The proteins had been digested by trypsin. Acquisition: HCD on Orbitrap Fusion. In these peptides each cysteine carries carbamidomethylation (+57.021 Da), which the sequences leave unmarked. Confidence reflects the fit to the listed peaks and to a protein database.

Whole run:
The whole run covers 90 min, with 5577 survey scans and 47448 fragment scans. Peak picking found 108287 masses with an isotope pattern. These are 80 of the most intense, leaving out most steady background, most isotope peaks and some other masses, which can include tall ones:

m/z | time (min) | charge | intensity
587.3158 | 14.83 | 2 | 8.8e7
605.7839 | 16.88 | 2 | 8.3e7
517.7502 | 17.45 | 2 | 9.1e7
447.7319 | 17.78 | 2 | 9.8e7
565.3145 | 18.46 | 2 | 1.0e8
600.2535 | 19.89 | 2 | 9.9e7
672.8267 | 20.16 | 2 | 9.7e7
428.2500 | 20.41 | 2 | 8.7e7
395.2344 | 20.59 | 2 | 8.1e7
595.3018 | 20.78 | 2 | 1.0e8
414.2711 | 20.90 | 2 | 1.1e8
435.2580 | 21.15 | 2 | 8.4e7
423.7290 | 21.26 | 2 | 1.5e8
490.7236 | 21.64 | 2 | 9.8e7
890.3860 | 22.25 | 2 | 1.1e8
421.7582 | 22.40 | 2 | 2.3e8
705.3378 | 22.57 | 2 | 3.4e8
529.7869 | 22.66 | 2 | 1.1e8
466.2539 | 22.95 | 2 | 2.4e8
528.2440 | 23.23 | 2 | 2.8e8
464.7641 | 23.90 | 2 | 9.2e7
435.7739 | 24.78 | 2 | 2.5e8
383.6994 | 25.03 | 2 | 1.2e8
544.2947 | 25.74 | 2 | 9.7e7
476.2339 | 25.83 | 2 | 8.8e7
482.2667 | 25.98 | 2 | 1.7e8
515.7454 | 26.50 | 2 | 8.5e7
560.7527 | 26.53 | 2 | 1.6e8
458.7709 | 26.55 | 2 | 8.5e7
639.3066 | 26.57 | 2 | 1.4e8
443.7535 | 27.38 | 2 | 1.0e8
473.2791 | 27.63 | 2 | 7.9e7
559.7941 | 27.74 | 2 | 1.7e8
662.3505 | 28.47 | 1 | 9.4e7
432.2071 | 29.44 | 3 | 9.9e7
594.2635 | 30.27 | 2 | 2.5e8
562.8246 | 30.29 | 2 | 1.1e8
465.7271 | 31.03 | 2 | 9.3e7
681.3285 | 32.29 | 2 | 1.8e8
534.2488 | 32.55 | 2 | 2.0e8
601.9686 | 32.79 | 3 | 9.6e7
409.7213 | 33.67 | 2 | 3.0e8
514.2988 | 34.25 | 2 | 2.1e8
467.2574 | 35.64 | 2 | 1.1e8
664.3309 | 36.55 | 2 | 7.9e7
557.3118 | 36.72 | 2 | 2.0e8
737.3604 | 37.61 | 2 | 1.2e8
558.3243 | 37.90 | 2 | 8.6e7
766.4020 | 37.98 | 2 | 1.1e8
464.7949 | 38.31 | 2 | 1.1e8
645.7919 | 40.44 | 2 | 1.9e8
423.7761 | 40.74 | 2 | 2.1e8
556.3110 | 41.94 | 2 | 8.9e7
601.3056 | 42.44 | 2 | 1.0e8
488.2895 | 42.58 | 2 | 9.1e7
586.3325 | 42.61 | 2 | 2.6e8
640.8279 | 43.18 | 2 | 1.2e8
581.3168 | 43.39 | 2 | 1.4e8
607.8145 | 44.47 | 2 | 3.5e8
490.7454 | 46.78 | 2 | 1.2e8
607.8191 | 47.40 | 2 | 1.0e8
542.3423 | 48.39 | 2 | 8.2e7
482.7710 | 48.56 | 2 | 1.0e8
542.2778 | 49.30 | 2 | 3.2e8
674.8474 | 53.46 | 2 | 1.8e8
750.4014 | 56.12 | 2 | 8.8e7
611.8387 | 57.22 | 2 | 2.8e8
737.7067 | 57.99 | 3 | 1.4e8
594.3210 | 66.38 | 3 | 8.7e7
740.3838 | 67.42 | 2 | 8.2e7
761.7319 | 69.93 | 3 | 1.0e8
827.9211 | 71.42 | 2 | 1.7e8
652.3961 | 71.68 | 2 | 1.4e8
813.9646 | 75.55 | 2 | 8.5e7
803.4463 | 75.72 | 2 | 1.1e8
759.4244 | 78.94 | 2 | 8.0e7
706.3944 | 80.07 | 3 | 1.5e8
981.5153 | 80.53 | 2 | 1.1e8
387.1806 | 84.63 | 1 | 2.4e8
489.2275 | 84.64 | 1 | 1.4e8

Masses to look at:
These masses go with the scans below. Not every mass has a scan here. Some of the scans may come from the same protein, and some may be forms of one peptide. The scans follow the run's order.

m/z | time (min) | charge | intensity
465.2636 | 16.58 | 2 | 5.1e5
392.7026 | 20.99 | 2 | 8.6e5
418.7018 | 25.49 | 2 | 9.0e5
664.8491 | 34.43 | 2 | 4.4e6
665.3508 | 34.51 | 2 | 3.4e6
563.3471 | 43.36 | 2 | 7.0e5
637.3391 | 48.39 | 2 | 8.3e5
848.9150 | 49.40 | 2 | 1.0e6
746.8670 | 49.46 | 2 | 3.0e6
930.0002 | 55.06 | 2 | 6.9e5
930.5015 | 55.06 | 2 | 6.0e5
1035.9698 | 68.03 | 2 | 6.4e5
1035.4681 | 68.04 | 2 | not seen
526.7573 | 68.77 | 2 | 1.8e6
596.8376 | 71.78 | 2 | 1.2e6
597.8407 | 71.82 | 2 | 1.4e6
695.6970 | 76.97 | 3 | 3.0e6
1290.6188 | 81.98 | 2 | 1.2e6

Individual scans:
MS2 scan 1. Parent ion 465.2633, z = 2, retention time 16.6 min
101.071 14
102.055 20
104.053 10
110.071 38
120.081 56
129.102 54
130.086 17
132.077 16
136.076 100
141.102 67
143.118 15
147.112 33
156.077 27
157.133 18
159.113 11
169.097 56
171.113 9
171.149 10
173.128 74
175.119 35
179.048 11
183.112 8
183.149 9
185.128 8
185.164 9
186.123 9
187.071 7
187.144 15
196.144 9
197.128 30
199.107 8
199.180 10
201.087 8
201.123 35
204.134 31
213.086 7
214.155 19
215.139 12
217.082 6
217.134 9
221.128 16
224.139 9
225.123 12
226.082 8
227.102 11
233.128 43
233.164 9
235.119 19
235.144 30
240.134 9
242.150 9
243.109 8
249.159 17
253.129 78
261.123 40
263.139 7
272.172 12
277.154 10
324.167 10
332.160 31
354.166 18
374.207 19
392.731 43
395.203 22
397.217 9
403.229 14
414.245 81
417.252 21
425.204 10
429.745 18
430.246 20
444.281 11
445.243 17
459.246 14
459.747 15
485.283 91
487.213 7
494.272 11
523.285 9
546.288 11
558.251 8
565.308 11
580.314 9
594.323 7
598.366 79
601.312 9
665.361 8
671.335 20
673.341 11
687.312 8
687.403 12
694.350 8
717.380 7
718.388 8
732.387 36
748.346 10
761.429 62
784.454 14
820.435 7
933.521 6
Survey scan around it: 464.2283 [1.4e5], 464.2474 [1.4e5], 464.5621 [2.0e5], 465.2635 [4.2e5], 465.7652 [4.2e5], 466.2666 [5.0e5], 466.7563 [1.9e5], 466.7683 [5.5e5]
Fragment matches: y1 +R = 175.119; y4 +PAA = 414.245; y5 +A = 485.283; y6 +L = 598.366; y7 +Y = 761.429; y8^2 +P = 429.745; b2 +AP = 169.097; b3 +Y = 332.160; b4 +L = 445.243; y4-17 = 397.217; a2 = 141.102; a4 = 417.252; int APA = 240.134; int PYL = 374.207; immonium Y = 136.076; y8^2 M+1 = 430.246
Best candidate: APYLAPAAR
P(correct): 99%

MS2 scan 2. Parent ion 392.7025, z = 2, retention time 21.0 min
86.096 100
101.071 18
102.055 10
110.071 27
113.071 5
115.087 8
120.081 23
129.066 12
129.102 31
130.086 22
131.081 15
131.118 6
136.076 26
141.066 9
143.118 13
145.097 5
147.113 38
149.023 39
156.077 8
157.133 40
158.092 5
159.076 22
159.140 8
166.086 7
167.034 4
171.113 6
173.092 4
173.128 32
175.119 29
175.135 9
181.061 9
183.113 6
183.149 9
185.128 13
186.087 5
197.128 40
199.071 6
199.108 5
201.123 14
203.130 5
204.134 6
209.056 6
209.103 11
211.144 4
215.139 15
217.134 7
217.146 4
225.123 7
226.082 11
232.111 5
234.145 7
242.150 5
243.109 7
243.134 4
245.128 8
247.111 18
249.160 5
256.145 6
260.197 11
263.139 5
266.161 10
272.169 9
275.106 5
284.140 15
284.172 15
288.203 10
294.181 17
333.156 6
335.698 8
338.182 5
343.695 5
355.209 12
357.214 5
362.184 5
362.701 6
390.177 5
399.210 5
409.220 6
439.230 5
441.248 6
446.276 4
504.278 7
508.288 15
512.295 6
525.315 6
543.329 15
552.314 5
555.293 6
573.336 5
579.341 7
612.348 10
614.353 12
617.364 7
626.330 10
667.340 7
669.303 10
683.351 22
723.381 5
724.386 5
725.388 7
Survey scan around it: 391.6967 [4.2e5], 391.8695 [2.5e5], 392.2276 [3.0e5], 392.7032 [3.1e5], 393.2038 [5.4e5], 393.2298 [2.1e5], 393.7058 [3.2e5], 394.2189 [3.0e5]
Fragment matches: y1 +K = 147.113; y2 +F = 294.181; y3 +F = 441.248; y4 +N = 555.293; y5 +A = 626.330; y6 +G = 683.351; b2 +TG = 159.076; y1-18 = 129.102; y1-17 = 130.086; b2-18 = 141.066; a2 = 131.081; immonium F = 120.081
Best candidate: TGANFFK
P(correct): 99%

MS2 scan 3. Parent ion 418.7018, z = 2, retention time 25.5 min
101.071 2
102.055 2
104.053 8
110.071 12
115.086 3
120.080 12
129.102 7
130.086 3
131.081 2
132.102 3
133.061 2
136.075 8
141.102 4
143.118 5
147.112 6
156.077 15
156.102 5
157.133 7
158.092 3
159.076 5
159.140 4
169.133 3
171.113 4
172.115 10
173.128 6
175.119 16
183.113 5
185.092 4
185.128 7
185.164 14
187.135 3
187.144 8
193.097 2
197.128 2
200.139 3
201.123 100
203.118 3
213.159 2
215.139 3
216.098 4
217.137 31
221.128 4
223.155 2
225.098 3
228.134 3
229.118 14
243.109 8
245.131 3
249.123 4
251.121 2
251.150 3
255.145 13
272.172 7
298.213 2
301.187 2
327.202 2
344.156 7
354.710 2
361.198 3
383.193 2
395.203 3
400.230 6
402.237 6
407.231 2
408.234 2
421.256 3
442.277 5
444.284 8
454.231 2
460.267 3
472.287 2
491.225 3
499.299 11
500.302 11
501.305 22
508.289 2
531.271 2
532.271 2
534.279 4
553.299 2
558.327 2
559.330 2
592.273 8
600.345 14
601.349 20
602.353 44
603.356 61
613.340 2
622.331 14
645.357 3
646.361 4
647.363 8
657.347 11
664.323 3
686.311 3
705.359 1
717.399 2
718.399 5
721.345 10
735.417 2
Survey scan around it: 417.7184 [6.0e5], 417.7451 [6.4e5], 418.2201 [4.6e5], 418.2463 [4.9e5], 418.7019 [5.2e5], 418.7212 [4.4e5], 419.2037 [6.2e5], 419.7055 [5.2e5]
Fragment matches: y1 +H = 156.077; y2 +S = 243.109; y3 +T = 344.156; y4 +F = 491.225; y5 +T = 592.273; y6 +I = 705.359; b2 +MI = 245.131; y2-18 = 225.098; a2 = 217.137; immonium M = 104.053; immonium H = 110.071; immonium F = 120.080
Best candidate: MITFTSH
P(correct): 85%
Not ruled out: something unlisted [15%]

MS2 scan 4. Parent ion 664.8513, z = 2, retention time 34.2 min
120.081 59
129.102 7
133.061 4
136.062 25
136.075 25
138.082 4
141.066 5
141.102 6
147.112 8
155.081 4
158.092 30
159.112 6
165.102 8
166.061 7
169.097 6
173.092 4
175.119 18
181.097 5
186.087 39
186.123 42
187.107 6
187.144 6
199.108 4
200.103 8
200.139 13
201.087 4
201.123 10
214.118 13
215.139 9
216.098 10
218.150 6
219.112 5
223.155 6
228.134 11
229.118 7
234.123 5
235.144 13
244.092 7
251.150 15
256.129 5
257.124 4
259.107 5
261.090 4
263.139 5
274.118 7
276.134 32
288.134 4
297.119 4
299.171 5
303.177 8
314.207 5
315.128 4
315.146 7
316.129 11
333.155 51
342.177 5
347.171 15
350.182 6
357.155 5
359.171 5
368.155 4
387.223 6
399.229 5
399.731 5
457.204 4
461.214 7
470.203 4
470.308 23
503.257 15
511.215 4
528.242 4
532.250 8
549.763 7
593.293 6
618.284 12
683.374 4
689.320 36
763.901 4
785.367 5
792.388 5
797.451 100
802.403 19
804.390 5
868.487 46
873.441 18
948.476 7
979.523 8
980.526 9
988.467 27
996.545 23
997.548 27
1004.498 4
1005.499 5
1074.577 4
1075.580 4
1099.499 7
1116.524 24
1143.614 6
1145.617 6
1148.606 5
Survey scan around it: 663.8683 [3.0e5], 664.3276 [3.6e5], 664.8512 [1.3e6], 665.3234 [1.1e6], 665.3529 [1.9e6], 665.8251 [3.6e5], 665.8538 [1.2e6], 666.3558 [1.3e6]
Fragment matches: y1 +R = 175.119; y4 +PVV = 470.308; y7 +PTE = 797.451; y7^2 = 399.229; y8 +A = 868.487; y9 +Q = 996.545; y10 +F = 1143.614; b2 +NA = 186.087; b3 +F = 333.155; b4 +Q = 461.214; b5 +A = 532.250; y6-17 = 683.374; y9-17 = 979.523; b3-18 = 315.146; b3-17 = 316.129; a2 = 158.092; int AFQ = 347.171; immonium F = 120.081; y9-17 M+1 = 980.526; y9 M+1 = 997.548
Best candidate: NAFQAPTEPVVR
P(correct): 99%

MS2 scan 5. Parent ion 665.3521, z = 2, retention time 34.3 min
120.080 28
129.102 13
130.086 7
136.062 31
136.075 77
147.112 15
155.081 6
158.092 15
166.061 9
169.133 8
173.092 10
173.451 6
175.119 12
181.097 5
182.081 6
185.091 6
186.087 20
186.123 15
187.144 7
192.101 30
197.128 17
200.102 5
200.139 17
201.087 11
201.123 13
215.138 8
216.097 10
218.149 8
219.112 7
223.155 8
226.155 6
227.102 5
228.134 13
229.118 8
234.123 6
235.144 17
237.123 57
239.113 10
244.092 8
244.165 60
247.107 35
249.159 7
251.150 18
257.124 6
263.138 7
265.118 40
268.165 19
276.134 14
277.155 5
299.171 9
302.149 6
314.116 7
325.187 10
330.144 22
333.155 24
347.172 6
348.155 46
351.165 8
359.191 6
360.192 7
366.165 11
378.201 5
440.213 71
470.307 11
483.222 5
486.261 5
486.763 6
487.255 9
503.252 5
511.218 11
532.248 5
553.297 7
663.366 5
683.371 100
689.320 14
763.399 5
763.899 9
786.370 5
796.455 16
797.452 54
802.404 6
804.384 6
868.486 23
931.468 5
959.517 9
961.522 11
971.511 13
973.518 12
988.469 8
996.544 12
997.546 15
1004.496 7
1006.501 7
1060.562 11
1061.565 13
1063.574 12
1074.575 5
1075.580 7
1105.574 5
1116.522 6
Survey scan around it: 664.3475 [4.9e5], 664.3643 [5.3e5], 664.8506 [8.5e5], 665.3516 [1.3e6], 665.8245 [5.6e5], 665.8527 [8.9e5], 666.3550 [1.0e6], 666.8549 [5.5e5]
Fragment matches: y1 +R = 175.119; y4 +PVV = 470.307; y7 +PTE = 797.452; y8 +A = 868.486; y9 +Q = 996.544; b2 +NA = 186.087; b3 +F = 333.155; b5 +QA = 532.248; y6-17 = 683.371; a2 = 158.092; int AFQ = 347.172; immonium F = 120.080; y9 M+1 = 997.546
Best candidate: NAFQAPTEPVVR isolated at M+1
P(correct): 99%

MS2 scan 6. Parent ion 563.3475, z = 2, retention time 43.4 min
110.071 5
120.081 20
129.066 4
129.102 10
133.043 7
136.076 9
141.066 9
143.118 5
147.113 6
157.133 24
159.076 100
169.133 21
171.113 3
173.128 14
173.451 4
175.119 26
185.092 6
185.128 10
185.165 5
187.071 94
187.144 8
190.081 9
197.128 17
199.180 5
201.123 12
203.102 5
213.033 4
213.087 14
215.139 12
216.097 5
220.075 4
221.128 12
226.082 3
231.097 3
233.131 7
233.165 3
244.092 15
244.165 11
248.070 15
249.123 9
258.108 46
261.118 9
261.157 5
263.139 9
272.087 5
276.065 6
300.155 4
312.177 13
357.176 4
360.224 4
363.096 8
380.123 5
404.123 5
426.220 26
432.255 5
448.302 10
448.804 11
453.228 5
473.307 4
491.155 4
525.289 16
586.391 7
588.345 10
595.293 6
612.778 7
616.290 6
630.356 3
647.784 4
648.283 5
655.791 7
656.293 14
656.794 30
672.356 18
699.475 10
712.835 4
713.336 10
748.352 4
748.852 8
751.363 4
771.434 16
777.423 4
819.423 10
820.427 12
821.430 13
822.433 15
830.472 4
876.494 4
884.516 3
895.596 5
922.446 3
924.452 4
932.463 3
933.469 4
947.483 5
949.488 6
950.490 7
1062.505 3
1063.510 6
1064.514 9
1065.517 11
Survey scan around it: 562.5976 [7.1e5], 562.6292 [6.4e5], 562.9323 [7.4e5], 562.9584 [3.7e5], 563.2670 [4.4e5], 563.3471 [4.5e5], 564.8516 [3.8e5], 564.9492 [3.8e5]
Fragment matches: y1 +K = 147.113; y2 +N = 261.157; y3 +V = 360.224; y4 +I = 473.307; y5 +L = 586.391; y6 +I = 699.475; y8 +PV = 895.596; y8^2 = 448.302; b2 +ET = 231.097; y1-18 = 129.102; b2-18 = 213.087; a2 = 203.102; a3 = 300.155; y8^2 M+1 = 448.804
Best candidate: ETPVILIVNK
P(correct): 90%

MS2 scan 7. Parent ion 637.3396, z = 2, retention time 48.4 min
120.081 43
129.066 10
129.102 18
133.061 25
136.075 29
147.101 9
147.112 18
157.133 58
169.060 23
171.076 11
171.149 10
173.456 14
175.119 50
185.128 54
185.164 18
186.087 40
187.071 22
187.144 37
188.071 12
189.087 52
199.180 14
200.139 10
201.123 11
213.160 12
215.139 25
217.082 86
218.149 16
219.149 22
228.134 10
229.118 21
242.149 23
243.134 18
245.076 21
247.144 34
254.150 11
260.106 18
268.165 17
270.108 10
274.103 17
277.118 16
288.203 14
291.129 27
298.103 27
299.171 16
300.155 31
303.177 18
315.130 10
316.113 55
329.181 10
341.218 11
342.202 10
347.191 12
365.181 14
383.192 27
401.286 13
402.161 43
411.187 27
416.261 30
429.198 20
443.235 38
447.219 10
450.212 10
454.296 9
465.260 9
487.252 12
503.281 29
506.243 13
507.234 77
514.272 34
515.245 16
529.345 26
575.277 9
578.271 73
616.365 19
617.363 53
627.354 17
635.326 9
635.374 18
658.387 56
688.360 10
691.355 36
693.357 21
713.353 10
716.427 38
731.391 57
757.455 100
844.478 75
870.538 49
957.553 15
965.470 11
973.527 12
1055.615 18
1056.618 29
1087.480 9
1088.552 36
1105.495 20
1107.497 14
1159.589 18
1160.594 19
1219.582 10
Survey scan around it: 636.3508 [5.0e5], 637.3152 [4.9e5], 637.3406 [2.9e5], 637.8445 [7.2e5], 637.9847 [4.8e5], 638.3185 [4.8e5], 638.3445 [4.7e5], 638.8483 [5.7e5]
Fragment matches: y1 +K = 147.112; y2 +A = 218.149; y3 +E = 347.191; y5 +GV = 503.281; y6 +L = 616.365; y7 +D = 731.391; y8 +I = 844.478; y9 +I = 957.553; b2 +EG = 187.071; b3 +E = 316.113; b4 +I = 429.198; y1-18 = 129.102; y2-18 = 200.139; y2-17 = 201.123; y3-18 = 329.181; b2-18 = 169.060; b3-18 = 298.103; b4-18 = 411.187; y6 M+1 = 617.363
Best candidate: EGEIIDLGVEAK isolated at M+1
P(correct): 99%

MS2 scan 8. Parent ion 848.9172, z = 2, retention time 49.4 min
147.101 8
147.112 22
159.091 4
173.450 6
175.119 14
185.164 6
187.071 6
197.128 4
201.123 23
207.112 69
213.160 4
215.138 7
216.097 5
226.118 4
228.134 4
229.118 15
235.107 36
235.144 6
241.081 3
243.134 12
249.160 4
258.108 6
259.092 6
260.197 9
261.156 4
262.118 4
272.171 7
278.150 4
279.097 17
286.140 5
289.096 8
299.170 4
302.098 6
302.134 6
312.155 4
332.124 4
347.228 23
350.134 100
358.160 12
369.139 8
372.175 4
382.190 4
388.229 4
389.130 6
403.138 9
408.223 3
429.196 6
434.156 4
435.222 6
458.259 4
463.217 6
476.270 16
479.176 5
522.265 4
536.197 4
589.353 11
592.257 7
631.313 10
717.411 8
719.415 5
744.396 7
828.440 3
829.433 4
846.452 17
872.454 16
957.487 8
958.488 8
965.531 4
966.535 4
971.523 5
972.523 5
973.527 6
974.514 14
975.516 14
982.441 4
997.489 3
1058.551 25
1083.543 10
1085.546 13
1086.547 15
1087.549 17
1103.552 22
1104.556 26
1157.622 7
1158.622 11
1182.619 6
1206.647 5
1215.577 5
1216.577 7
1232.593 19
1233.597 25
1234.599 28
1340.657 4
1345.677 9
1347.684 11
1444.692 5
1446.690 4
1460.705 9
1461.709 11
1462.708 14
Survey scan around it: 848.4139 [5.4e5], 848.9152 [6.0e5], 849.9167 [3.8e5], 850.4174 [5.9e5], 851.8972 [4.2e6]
Fragment matches: y1 +K = 147.112; y2 +L = 260.197; y3 +S = 347.228; y4 +E = 476.270; y5 +L = 589.353; y6 +Q = 717.411; y7 +E = 846.452; y8 +Q = 974.514; y9 +E = 1103.552; y10 +E = 1232.593; y11 +L = 1345.677; y12 +D = 1460.705; b2 +AY = 235.107; b3 +D = 350.134; b4 +L = 463.217; b5 +E = 592.257; y4-18 = 458.259; y7-18 = 828.440; y7-17 = 829.433; y8-17 = 957.487; y9-18 = 1085.546; y10-17 = 1215.577; b3-18 = 332.124; a2 = 207.112; a4 = 435.222; int SL = 201.123; int LE-28 = 215.138; int DL = 229.118; int EE-18 = 241.081; int LE = 243.134; int EQ = 258.108; int EE = 259.092; int YD = 279.097; int DLE = 358.160; int LEE = 372.175; y8-17 M+1 = 958.488; y8 M+1 = 975.516; y9-18 M+1 = 1086.547; y9-18 M+2 = 1087.549; y9 M+1 = 1104.556; y10-17 M+1 = 1216.577; y10 M+1 = 1233.597; y10 M+2 = 1234.599; y12 M+1 = 1461.709; y12 M+2 = 1462.708
Best candidate: AYDLEEQEQLESLK isolated at M+2
P(correct): 90%

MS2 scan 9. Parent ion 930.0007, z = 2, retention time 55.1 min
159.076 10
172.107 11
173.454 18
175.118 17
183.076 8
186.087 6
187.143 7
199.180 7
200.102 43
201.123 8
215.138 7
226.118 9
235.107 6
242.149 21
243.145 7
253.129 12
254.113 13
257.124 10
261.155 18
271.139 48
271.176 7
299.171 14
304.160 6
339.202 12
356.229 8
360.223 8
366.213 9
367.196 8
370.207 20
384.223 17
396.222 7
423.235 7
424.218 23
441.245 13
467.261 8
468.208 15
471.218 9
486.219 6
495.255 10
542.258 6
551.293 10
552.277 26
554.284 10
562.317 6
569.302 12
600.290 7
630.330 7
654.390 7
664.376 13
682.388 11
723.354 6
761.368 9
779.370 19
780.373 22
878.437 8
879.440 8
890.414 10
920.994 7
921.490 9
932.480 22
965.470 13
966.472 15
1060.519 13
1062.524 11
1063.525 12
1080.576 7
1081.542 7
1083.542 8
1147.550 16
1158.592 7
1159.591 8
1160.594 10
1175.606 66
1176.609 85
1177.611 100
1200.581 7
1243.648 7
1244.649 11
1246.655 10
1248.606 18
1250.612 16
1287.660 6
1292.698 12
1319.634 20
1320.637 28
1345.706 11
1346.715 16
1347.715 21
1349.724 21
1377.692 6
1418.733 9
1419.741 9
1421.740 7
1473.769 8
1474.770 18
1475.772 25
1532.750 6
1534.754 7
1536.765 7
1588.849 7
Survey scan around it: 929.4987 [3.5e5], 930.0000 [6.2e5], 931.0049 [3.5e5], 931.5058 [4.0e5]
Fragment matches: y2 +NK = 261.155; y3 +V = 360.223; y5 +TT = 562.317; y7 +GC = 779.370; y8 +V = 878.437; y9 +S = 965.470; y11 +PL = 1175.606; y13 +GL = 1345.706; y15 +GA = 1473.769; b2 +QA = 200.102; b3 +A = 271.139; b4 +L = 384.223; b5 +G = 441.245; b7 +AG = 569.302; b8 +L = 682.388; b2-17 = 183.076; b3-18 = 253.129; b3-17 = 254.113; b4-18 = 366.213; b4-17 = 367.196; b5-18 = 423.235; b5-17 = 424.218; b6-17 = 495.255; b7-18 = 551.293; b7-17 = 552.277; b8-18 = 664.376; a2 = 172.107; a3 = 243.145; a4 = 356.229; a8 = 654.390; int GAG = 186.087; int ALG = 242.149; int LGAG = 299.171; int AGLP = 339.202; y7 M+1 = 780.373; y8 M+1 = 879.440; y9 M+1 = 966.472; y11 M+1 = 1176.609; y11 M+2 = 1177.611; y13 M+1 = 1346.715; y13 M+2 = 1347.715; y15 M+1 = 1474.770; y15 M+2 = 1475.772
Best candidate: QAALGAGLPLSVGCTTVNK isolated at M+2
P(correct): 99%

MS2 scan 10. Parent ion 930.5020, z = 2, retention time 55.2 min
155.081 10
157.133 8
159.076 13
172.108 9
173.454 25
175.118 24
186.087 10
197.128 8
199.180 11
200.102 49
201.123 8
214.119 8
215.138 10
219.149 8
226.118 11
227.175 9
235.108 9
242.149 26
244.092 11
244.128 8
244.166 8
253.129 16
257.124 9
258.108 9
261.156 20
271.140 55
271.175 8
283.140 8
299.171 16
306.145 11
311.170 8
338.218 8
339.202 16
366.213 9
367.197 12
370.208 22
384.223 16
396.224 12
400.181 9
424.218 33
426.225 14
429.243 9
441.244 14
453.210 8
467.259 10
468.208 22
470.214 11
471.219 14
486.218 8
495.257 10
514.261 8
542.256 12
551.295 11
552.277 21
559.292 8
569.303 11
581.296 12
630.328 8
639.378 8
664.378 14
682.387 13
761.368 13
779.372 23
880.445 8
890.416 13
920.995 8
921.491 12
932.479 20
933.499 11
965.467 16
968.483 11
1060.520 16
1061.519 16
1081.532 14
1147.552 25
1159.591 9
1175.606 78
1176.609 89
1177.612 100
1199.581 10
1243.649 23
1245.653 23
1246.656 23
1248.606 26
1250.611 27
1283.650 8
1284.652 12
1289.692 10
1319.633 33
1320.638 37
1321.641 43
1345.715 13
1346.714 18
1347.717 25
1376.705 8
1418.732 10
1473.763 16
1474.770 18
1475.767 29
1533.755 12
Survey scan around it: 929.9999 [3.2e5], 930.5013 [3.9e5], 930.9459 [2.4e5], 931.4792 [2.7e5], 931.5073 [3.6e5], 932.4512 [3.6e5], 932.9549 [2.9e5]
Fragment matches: y2 +NK = 261.156; y7 = 779.372; y9 +SV = 965.467; y11 +PL = 1175.606; y13 +GL = 1345.715; y15 +GA = 1473.763; b2 +QA = 200.102; b3 +A = 271.140; b4 +L = 384.223; b5 +G = 441.244; b7 +AG = 569.303; b8 +L = 682.387; y2-17 = 244.128; y10-17 = 1061.519; b3-18 = 253.129; b4-18 = 366.213; b4-17 = 367.197; b5-17 = 424.218; b6-17 = 495.257; b7-18 = 551.295; b7-17 = 552.277; b8-18 = 664.378; a2 = 172.108; int GAG = 186.087; int ALG = 242.149; int LGAG = 299.171; int AGLP = 339.202; y11 M+1 = 1176.609; y11 M+2 = 1177.612; y13 M+1 = 1346.714; y13 M+2 = 1347.717; y15 M+1 = 1474.770; y15 M+2 = 1475.767
Best candidate: QAALGAGLPLSVGCTTVNK isolated at M+3
P(correct): 99%

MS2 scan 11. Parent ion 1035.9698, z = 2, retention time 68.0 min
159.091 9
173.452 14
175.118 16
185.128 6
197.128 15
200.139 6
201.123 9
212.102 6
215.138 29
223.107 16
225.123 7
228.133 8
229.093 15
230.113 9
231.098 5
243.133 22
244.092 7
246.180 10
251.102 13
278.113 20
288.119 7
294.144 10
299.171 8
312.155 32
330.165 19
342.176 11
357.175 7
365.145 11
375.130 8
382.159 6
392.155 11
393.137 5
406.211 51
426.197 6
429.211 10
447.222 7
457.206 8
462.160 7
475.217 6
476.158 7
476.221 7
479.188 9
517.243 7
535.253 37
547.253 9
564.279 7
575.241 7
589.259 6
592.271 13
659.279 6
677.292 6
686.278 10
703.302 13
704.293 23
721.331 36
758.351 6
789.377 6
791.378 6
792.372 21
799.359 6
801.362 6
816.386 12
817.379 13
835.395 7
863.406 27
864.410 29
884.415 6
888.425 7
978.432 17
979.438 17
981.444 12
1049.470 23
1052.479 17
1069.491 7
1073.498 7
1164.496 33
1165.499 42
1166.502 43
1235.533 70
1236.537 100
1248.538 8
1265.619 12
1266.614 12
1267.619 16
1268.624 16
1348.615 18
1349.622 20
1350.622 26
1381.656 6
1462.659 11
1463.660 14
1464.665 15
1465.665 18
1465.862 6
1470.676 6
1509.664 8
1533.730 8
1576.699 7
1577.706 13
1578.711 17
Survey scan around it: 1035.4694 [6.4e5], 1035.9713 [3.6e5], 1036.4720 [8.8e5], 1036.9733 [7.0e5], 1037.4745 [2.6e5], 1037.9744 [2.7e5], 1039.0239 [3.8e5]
Fragment matches: y2 +VK = 246.180; y3 +C = 406.211; y4 +E = 535.253; y5 +W = 721.331; y6 +A = 792.372; y7 +A = 863.406; y8 +D = 978.432; y9 +A = 1049.470; y10 +D = 1164.496; y11 +A = 1235.533; y13 +NI = 1462.659; y14 +N = 1576.699; b2 +EL = 243.133; b3 +S = 330.165; y4-18 = 517.243; b2-18 = 225.123; b3-18 = 312.155; b4-18 = 475.217; b5-18 = 589.259; b6-18 = 703.302; b6-17 = 704.293; b7-18 = 816.386; a2 = 215.138; int NIA = 299.171; int NNI = 342.176; int SYN = 365.145; int YNN = 392.155; int WEC = 476.158; int SYNN = 479.188; immonium W = 159.091; y7 M+1 = 864.410; y8 M+1 = 979.438; y10 M+1 = 1165.499; y10 M+2 = 1166.502; y11 M+1 = 1236.537; y13 M+1 = 1463.660; y13 M+2 = 1464.665; y13 M+3 = 1465.665; y14 M+1 = 1577.706; y14 M+2 = 1578.711
Best candidate: ELSYNNIADADAAWECVK isolated at M+2
P(correct): 99%

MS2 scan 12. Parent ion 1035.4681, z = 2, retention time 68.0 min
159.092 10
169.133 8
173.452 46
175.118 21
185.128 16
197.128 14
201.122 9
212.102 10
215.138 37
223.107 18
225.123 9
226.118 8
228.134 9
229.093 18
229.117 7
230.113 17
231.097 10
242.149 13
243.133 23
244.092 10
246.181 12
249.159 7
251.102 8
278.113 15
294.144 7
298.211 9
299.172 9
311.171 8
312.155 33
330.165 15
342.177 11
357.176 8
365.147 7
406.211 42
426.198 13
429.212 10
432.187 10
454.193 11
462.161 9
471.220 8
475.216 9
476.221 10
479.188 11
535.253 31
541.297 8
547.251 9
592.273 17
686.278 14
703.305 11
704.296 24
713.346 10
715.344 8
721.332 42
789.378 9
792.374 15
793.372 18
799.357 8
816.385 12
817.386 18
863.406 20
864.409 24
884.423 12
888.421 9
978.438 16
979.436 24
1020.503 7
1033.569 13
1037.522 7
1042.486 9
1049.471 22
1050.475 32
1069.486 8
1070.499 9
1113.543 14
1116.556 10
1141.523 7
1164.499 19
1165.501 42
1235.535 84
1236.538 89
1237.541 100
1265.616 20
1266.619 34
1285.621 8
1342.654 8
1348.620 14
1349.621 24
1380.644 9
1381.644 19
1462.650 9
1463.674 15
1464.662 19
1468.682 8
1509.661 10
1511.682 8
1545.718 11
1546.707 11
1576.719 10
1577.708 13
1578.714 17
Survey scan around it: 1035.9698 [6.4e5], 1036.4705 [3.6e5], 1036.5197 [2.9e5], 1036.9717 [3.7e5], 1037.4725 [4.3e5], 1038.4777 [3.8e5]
Fragment matches: y2 +VK = 246.181; y3 +C = 406.211; y4 +E = 535.253; y5 +W = 721.332; y6 +A = 792.374; y7 +A = 863.406; y8 +D = 978.438; y9 +A = 1049.471; y10 +D = 1164.499; y11 +A = 1235.535; y13 +NI = 1462.650; b2 +EL = 243.133; b3 +S = 330.165; b2-18 = 225.123; b3-18 = 312.155; b4-18 = 475.216; b6-18 = 703.305; b7-18 = 816.385; a2 = 215.138; int NIA = 299.172; int NNI = 342.177; int SYN = 365.147; int SYNN = 479.188; immonium W = 159.092; y6 M+1 = 793.372; b7-18 M+1 = 817.386; y7 M+1 = 864.409; y8 M+1 = 979.436; y9 M+1 = 1050.475; y10 M+1 = 1165.501; y11 M+1 = 1236.538; y11 M+2 = 1237.541
Best candidate: ELSYNNIADADAAWECVK isolated at M+1
P(correct): 99%

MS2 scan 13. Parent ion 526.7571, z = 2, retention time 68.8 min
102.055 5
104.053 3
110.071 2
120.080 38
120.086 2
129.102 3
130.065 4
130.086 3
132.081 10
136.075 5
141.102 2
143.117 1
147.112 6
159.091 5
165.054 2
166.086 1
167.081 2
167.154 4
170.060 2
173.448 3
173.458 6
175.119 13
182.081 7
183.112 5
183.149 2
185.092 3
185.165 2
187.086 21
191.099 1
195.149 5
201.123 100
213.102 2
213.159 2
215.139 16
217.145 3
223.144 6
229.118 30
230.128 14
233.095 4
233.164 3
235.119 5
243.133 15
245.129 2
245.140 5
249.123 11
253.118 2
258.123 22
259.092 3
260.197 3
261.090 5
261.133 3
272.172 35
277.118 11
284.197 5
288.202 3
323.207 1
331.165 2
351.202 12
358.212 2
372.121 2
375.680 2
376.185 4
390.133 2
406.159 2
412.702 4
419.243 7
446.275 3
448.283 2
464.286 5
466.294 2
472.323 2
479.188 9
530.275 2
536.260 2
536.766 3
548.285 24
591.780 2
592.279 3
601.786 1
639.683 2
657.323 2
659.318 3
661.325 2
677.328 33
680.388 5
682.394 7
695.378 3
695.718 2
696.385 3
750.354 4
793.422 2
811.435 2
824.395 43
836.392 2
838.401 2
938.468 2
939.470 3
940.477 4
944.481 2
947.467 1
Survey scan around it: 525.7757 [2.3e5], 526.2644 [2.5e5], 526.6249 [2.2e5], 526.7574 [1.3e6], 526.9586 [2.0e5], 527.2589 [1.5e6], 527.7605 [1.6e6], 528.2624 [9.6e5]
Fragment matches: y1 +R = 175.119; y2 +I = 288.202; y3 +M = 419.243; y4 +E = 548.285; y5 +E = 677.328; y6 +F = 824.395; y6^2 = 412.702; b2 +DL = 229.118; b3 +F = 376.185; y4-18 = 530.275; y5-18 = 659.318; a2 = 201.123; int EM-28 = 233.095; int FE-28 = 249.123; int EE = 259.092; int EM = 261.090; int FE = 277.118; int EEM-18 = 372.121; int EEM = 390.133; int FEE = 406.159; immonium E = 102.055; immonium M = 104.053; immonium F = 120.080
Best candidate: DLFEEMIR
P(correct): 99%

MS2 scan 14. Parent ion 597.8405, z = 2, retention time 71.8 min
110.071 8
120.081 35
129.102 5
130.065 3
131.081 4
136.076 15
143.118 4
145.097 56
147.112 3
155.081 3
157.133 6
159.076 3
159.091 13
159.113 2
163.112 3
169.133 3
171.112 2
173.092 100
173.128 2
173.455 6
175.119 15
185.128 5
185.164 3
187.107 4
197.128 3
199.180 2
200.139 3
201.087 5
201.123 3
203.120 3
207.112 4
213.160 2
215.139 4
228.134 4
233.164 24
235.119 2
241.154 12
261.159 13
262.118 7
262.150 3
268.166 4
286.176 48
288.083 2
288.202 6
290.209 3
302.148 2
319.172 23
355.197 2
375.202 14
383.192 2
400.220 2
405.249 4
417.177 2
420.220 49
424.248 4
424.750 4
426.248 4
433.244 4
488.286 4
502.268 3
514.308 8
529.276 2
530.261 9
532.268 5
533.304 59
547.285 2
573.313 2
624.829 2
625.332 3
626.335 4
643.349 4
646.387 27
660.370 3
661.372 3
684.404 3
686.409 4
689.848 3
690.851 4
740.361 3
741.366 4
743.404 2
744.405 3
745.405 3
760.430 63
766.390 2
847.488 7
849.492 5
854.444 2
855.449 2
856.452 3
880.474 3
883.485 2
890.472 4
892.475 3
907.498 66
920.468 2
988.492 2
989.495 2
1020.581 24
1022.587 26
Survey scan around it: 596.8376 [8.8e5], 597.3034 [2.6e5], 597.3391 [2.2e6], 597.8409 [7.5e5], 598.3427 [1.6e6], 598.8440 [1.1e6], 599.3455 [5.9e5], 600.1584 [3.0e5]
Fragment matches: y1 +R = 175.119; y2 +S = 262.150; y3 +G = 319.172; y4 +T = 420.220; y5 +L = 533.304; y6 +L = 646.387; y7 +N = 760.430; y8 +F = 907.498; y9 +L = 1020.581; b2 +TA = 173.092; b3 +L = 286.176; b4 +F = 433.244; b5 +N = 547.285; b6 +L = 660.370; y3-17 = 302.148; y7-17 = 743.404; y8-17 = 890.472; b2-18 = 155.081; b3-18 = 268.166; b5-18 = 529.276; b5-17 = 530.261; b6-17 = 643.349; a2 = 145.097; a4 = 405.249; int TG-28 = 131.081; int AL-28 = 157.133; int TG = 159.076; int AL = 185.128; int LT-18 = 197.128; int NL-28 = 200.139; int LT = 215.139; int NL = 228.134; int LF-28 = 233.164; int LF = 261.159; int FN = 262.118; int LFN = 375.202; int LFNL = 488.286; immonium F = 120.081; b6 M+1 = 661.372; y7-17 M+1 = 744.405; y7-17 M+2 = 745.405
Best candidate: TALFNLLTGSR isolated at M+2
P(correct): 99%

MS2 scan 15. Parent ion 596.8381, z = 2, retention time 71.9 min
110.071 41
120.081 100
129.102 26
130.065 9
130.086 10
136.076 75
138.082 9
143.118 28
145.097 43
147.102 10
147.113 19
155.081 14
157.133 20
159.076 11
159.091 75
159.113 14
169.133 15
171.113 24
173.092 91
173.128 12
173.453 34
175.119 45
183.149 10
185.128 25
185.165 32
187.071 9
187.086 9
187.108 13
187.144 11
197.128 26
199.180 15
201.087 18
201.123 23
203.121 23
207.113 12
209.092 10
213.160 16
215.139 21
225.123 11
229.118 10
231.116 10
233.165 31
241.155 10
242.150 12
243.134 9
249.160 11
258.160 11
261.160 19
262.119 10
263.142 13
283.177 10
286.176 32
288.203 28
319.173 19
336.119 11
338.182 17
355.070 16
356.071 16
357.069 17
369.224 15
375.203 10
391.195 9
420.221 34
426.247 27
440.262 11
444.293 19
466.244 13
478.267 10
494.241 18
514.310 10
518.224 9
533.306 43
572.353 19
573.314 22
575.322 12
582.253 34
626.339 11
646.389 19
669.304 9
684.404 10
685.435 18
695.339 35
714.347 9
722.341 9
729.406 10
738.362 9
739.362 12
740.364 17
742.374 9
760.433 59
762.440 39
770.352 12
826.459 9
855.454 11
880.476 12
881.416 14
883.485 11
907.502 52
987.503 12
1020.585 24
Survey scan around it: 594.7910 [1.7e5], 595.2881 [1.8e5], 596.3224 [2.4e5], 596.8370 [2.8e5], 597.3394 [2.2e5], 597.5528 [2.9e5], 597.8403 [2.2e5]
Fragment matches: y1 +R = 175.119; y3 +GS = 319.173; y4 +T = 420.221; y5 +L = 533.306; y6 +L = 646.389; y7 +N = 760.433; y8 +F = 907.502; y9 +L = 1020.585; b2 +TA = 173.092; b3 +L = 286.176; b2-18 = 155.081; a2 = 145.097; int LFN = 375.203; immonium F = 120.081
Best candidate: TALFNLLTGSR
P(correct): 99%

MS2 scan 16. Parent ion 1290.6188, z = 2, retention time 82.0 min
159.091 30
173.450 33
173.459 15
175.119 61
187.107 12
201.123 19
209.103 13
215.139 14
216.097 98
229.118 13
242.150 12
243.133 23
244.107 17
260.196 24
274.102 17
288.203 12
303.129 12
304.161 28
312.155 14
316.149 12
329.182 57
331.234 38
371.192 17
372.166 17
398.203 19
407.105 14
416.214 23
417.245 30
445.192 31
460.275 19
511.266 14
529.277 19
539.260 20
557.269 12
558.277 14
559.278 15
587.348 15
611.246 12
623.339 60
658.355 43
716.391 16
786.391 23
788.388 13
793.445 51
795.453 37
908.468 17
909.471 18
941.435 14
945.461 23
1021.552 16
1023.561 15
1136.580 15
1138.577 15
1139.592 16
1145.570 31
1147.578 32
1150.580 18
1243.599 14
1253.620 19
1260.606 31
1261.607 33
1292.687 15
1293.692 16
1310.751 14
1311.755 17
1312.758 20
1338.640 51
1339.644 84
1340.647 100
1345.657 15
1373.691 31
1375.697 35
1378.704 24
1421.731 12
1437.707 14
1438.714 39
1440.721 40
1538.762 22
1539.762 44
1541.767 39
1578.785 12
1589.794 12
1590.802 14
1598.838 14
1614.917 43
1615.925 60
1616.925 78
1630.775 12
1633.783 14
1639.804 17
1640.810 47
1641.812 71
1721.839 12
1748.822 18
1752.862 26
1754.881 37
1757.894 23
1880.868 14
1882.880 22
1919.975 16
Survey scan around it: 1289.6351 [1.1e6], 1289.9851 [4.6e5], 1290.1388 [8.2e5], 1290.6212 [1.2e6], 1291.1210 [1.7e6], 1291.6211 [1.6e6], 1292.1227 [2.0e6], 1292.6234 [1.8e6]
Fragment matches: y2 +LK = 260.196; y3 +A = 331.234; y4 +E = 460.275; y5 +Y = 623.339; y7 +GI = 793.445; y8 +D = 908.468; y9 +L = 1021.552; y10 +D = 1136.580; y12 +SD = 1338.640; y13 +V = 1437.707; y14 +T = 1538.762; y15 +T = 1639.804; b2 +SQ = 216.097; b3 +L = 329.182; b4 +S = 416.214; b3-17 = 312.155; b4-18 = 398.203; y8 M+1 = 909.471; y12 M+1 = 1339.644; y12 M+2 = 1340.647; y13 M+1 = 1438.714; y14 M+1 = 1539.762; y15 M+1 = 1640.810; y15 M+2 = 1641.812
Best candidate: SQLSSCYLTTVSDDLDGIYEALK isolated at M+2
P(correct): 99%

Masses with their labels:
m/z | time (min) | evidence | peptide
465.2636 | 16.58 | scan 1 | APYLAPAAR
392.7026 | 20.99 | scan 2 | TGANFFK
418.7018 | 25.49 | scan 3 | MITFTSH
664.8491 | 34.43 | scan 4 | NAFQAPTEPVVR
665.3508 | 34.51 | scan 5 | NAFQAPTEPVVR isolated at M+1
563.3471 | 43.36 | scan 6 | ETPVILIVNK
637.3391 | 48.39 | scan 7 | EGEIIDLGVEAK isolated at M+1
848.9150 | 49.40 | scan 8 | AYDLEEQEQLESLK isolated at M+2
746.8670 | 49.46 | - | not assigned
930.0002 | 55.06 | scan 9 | QAALGAGLPLSVGCTTVNK isolated at M+2
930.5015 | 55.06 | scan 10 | QAALGAGLPLSVGCTTVNK isolated at M+3
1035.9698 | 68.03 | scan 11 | ELSYNNIADADAAWECVK isolated at M+2
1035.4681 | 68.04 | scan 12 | ELSYNNIADADAAWECVK isolated at M+1
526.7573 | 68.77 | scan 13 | DLFEEMIR
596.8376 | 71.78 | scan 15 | TALFNLLTGSR
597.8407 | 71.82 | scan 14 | TALFNLLTGSR isolated at M+2
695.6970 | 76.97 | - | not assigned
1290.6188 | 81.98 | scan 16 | SQLSSCYLTTVSDDLDGIYEALK isolated at M+2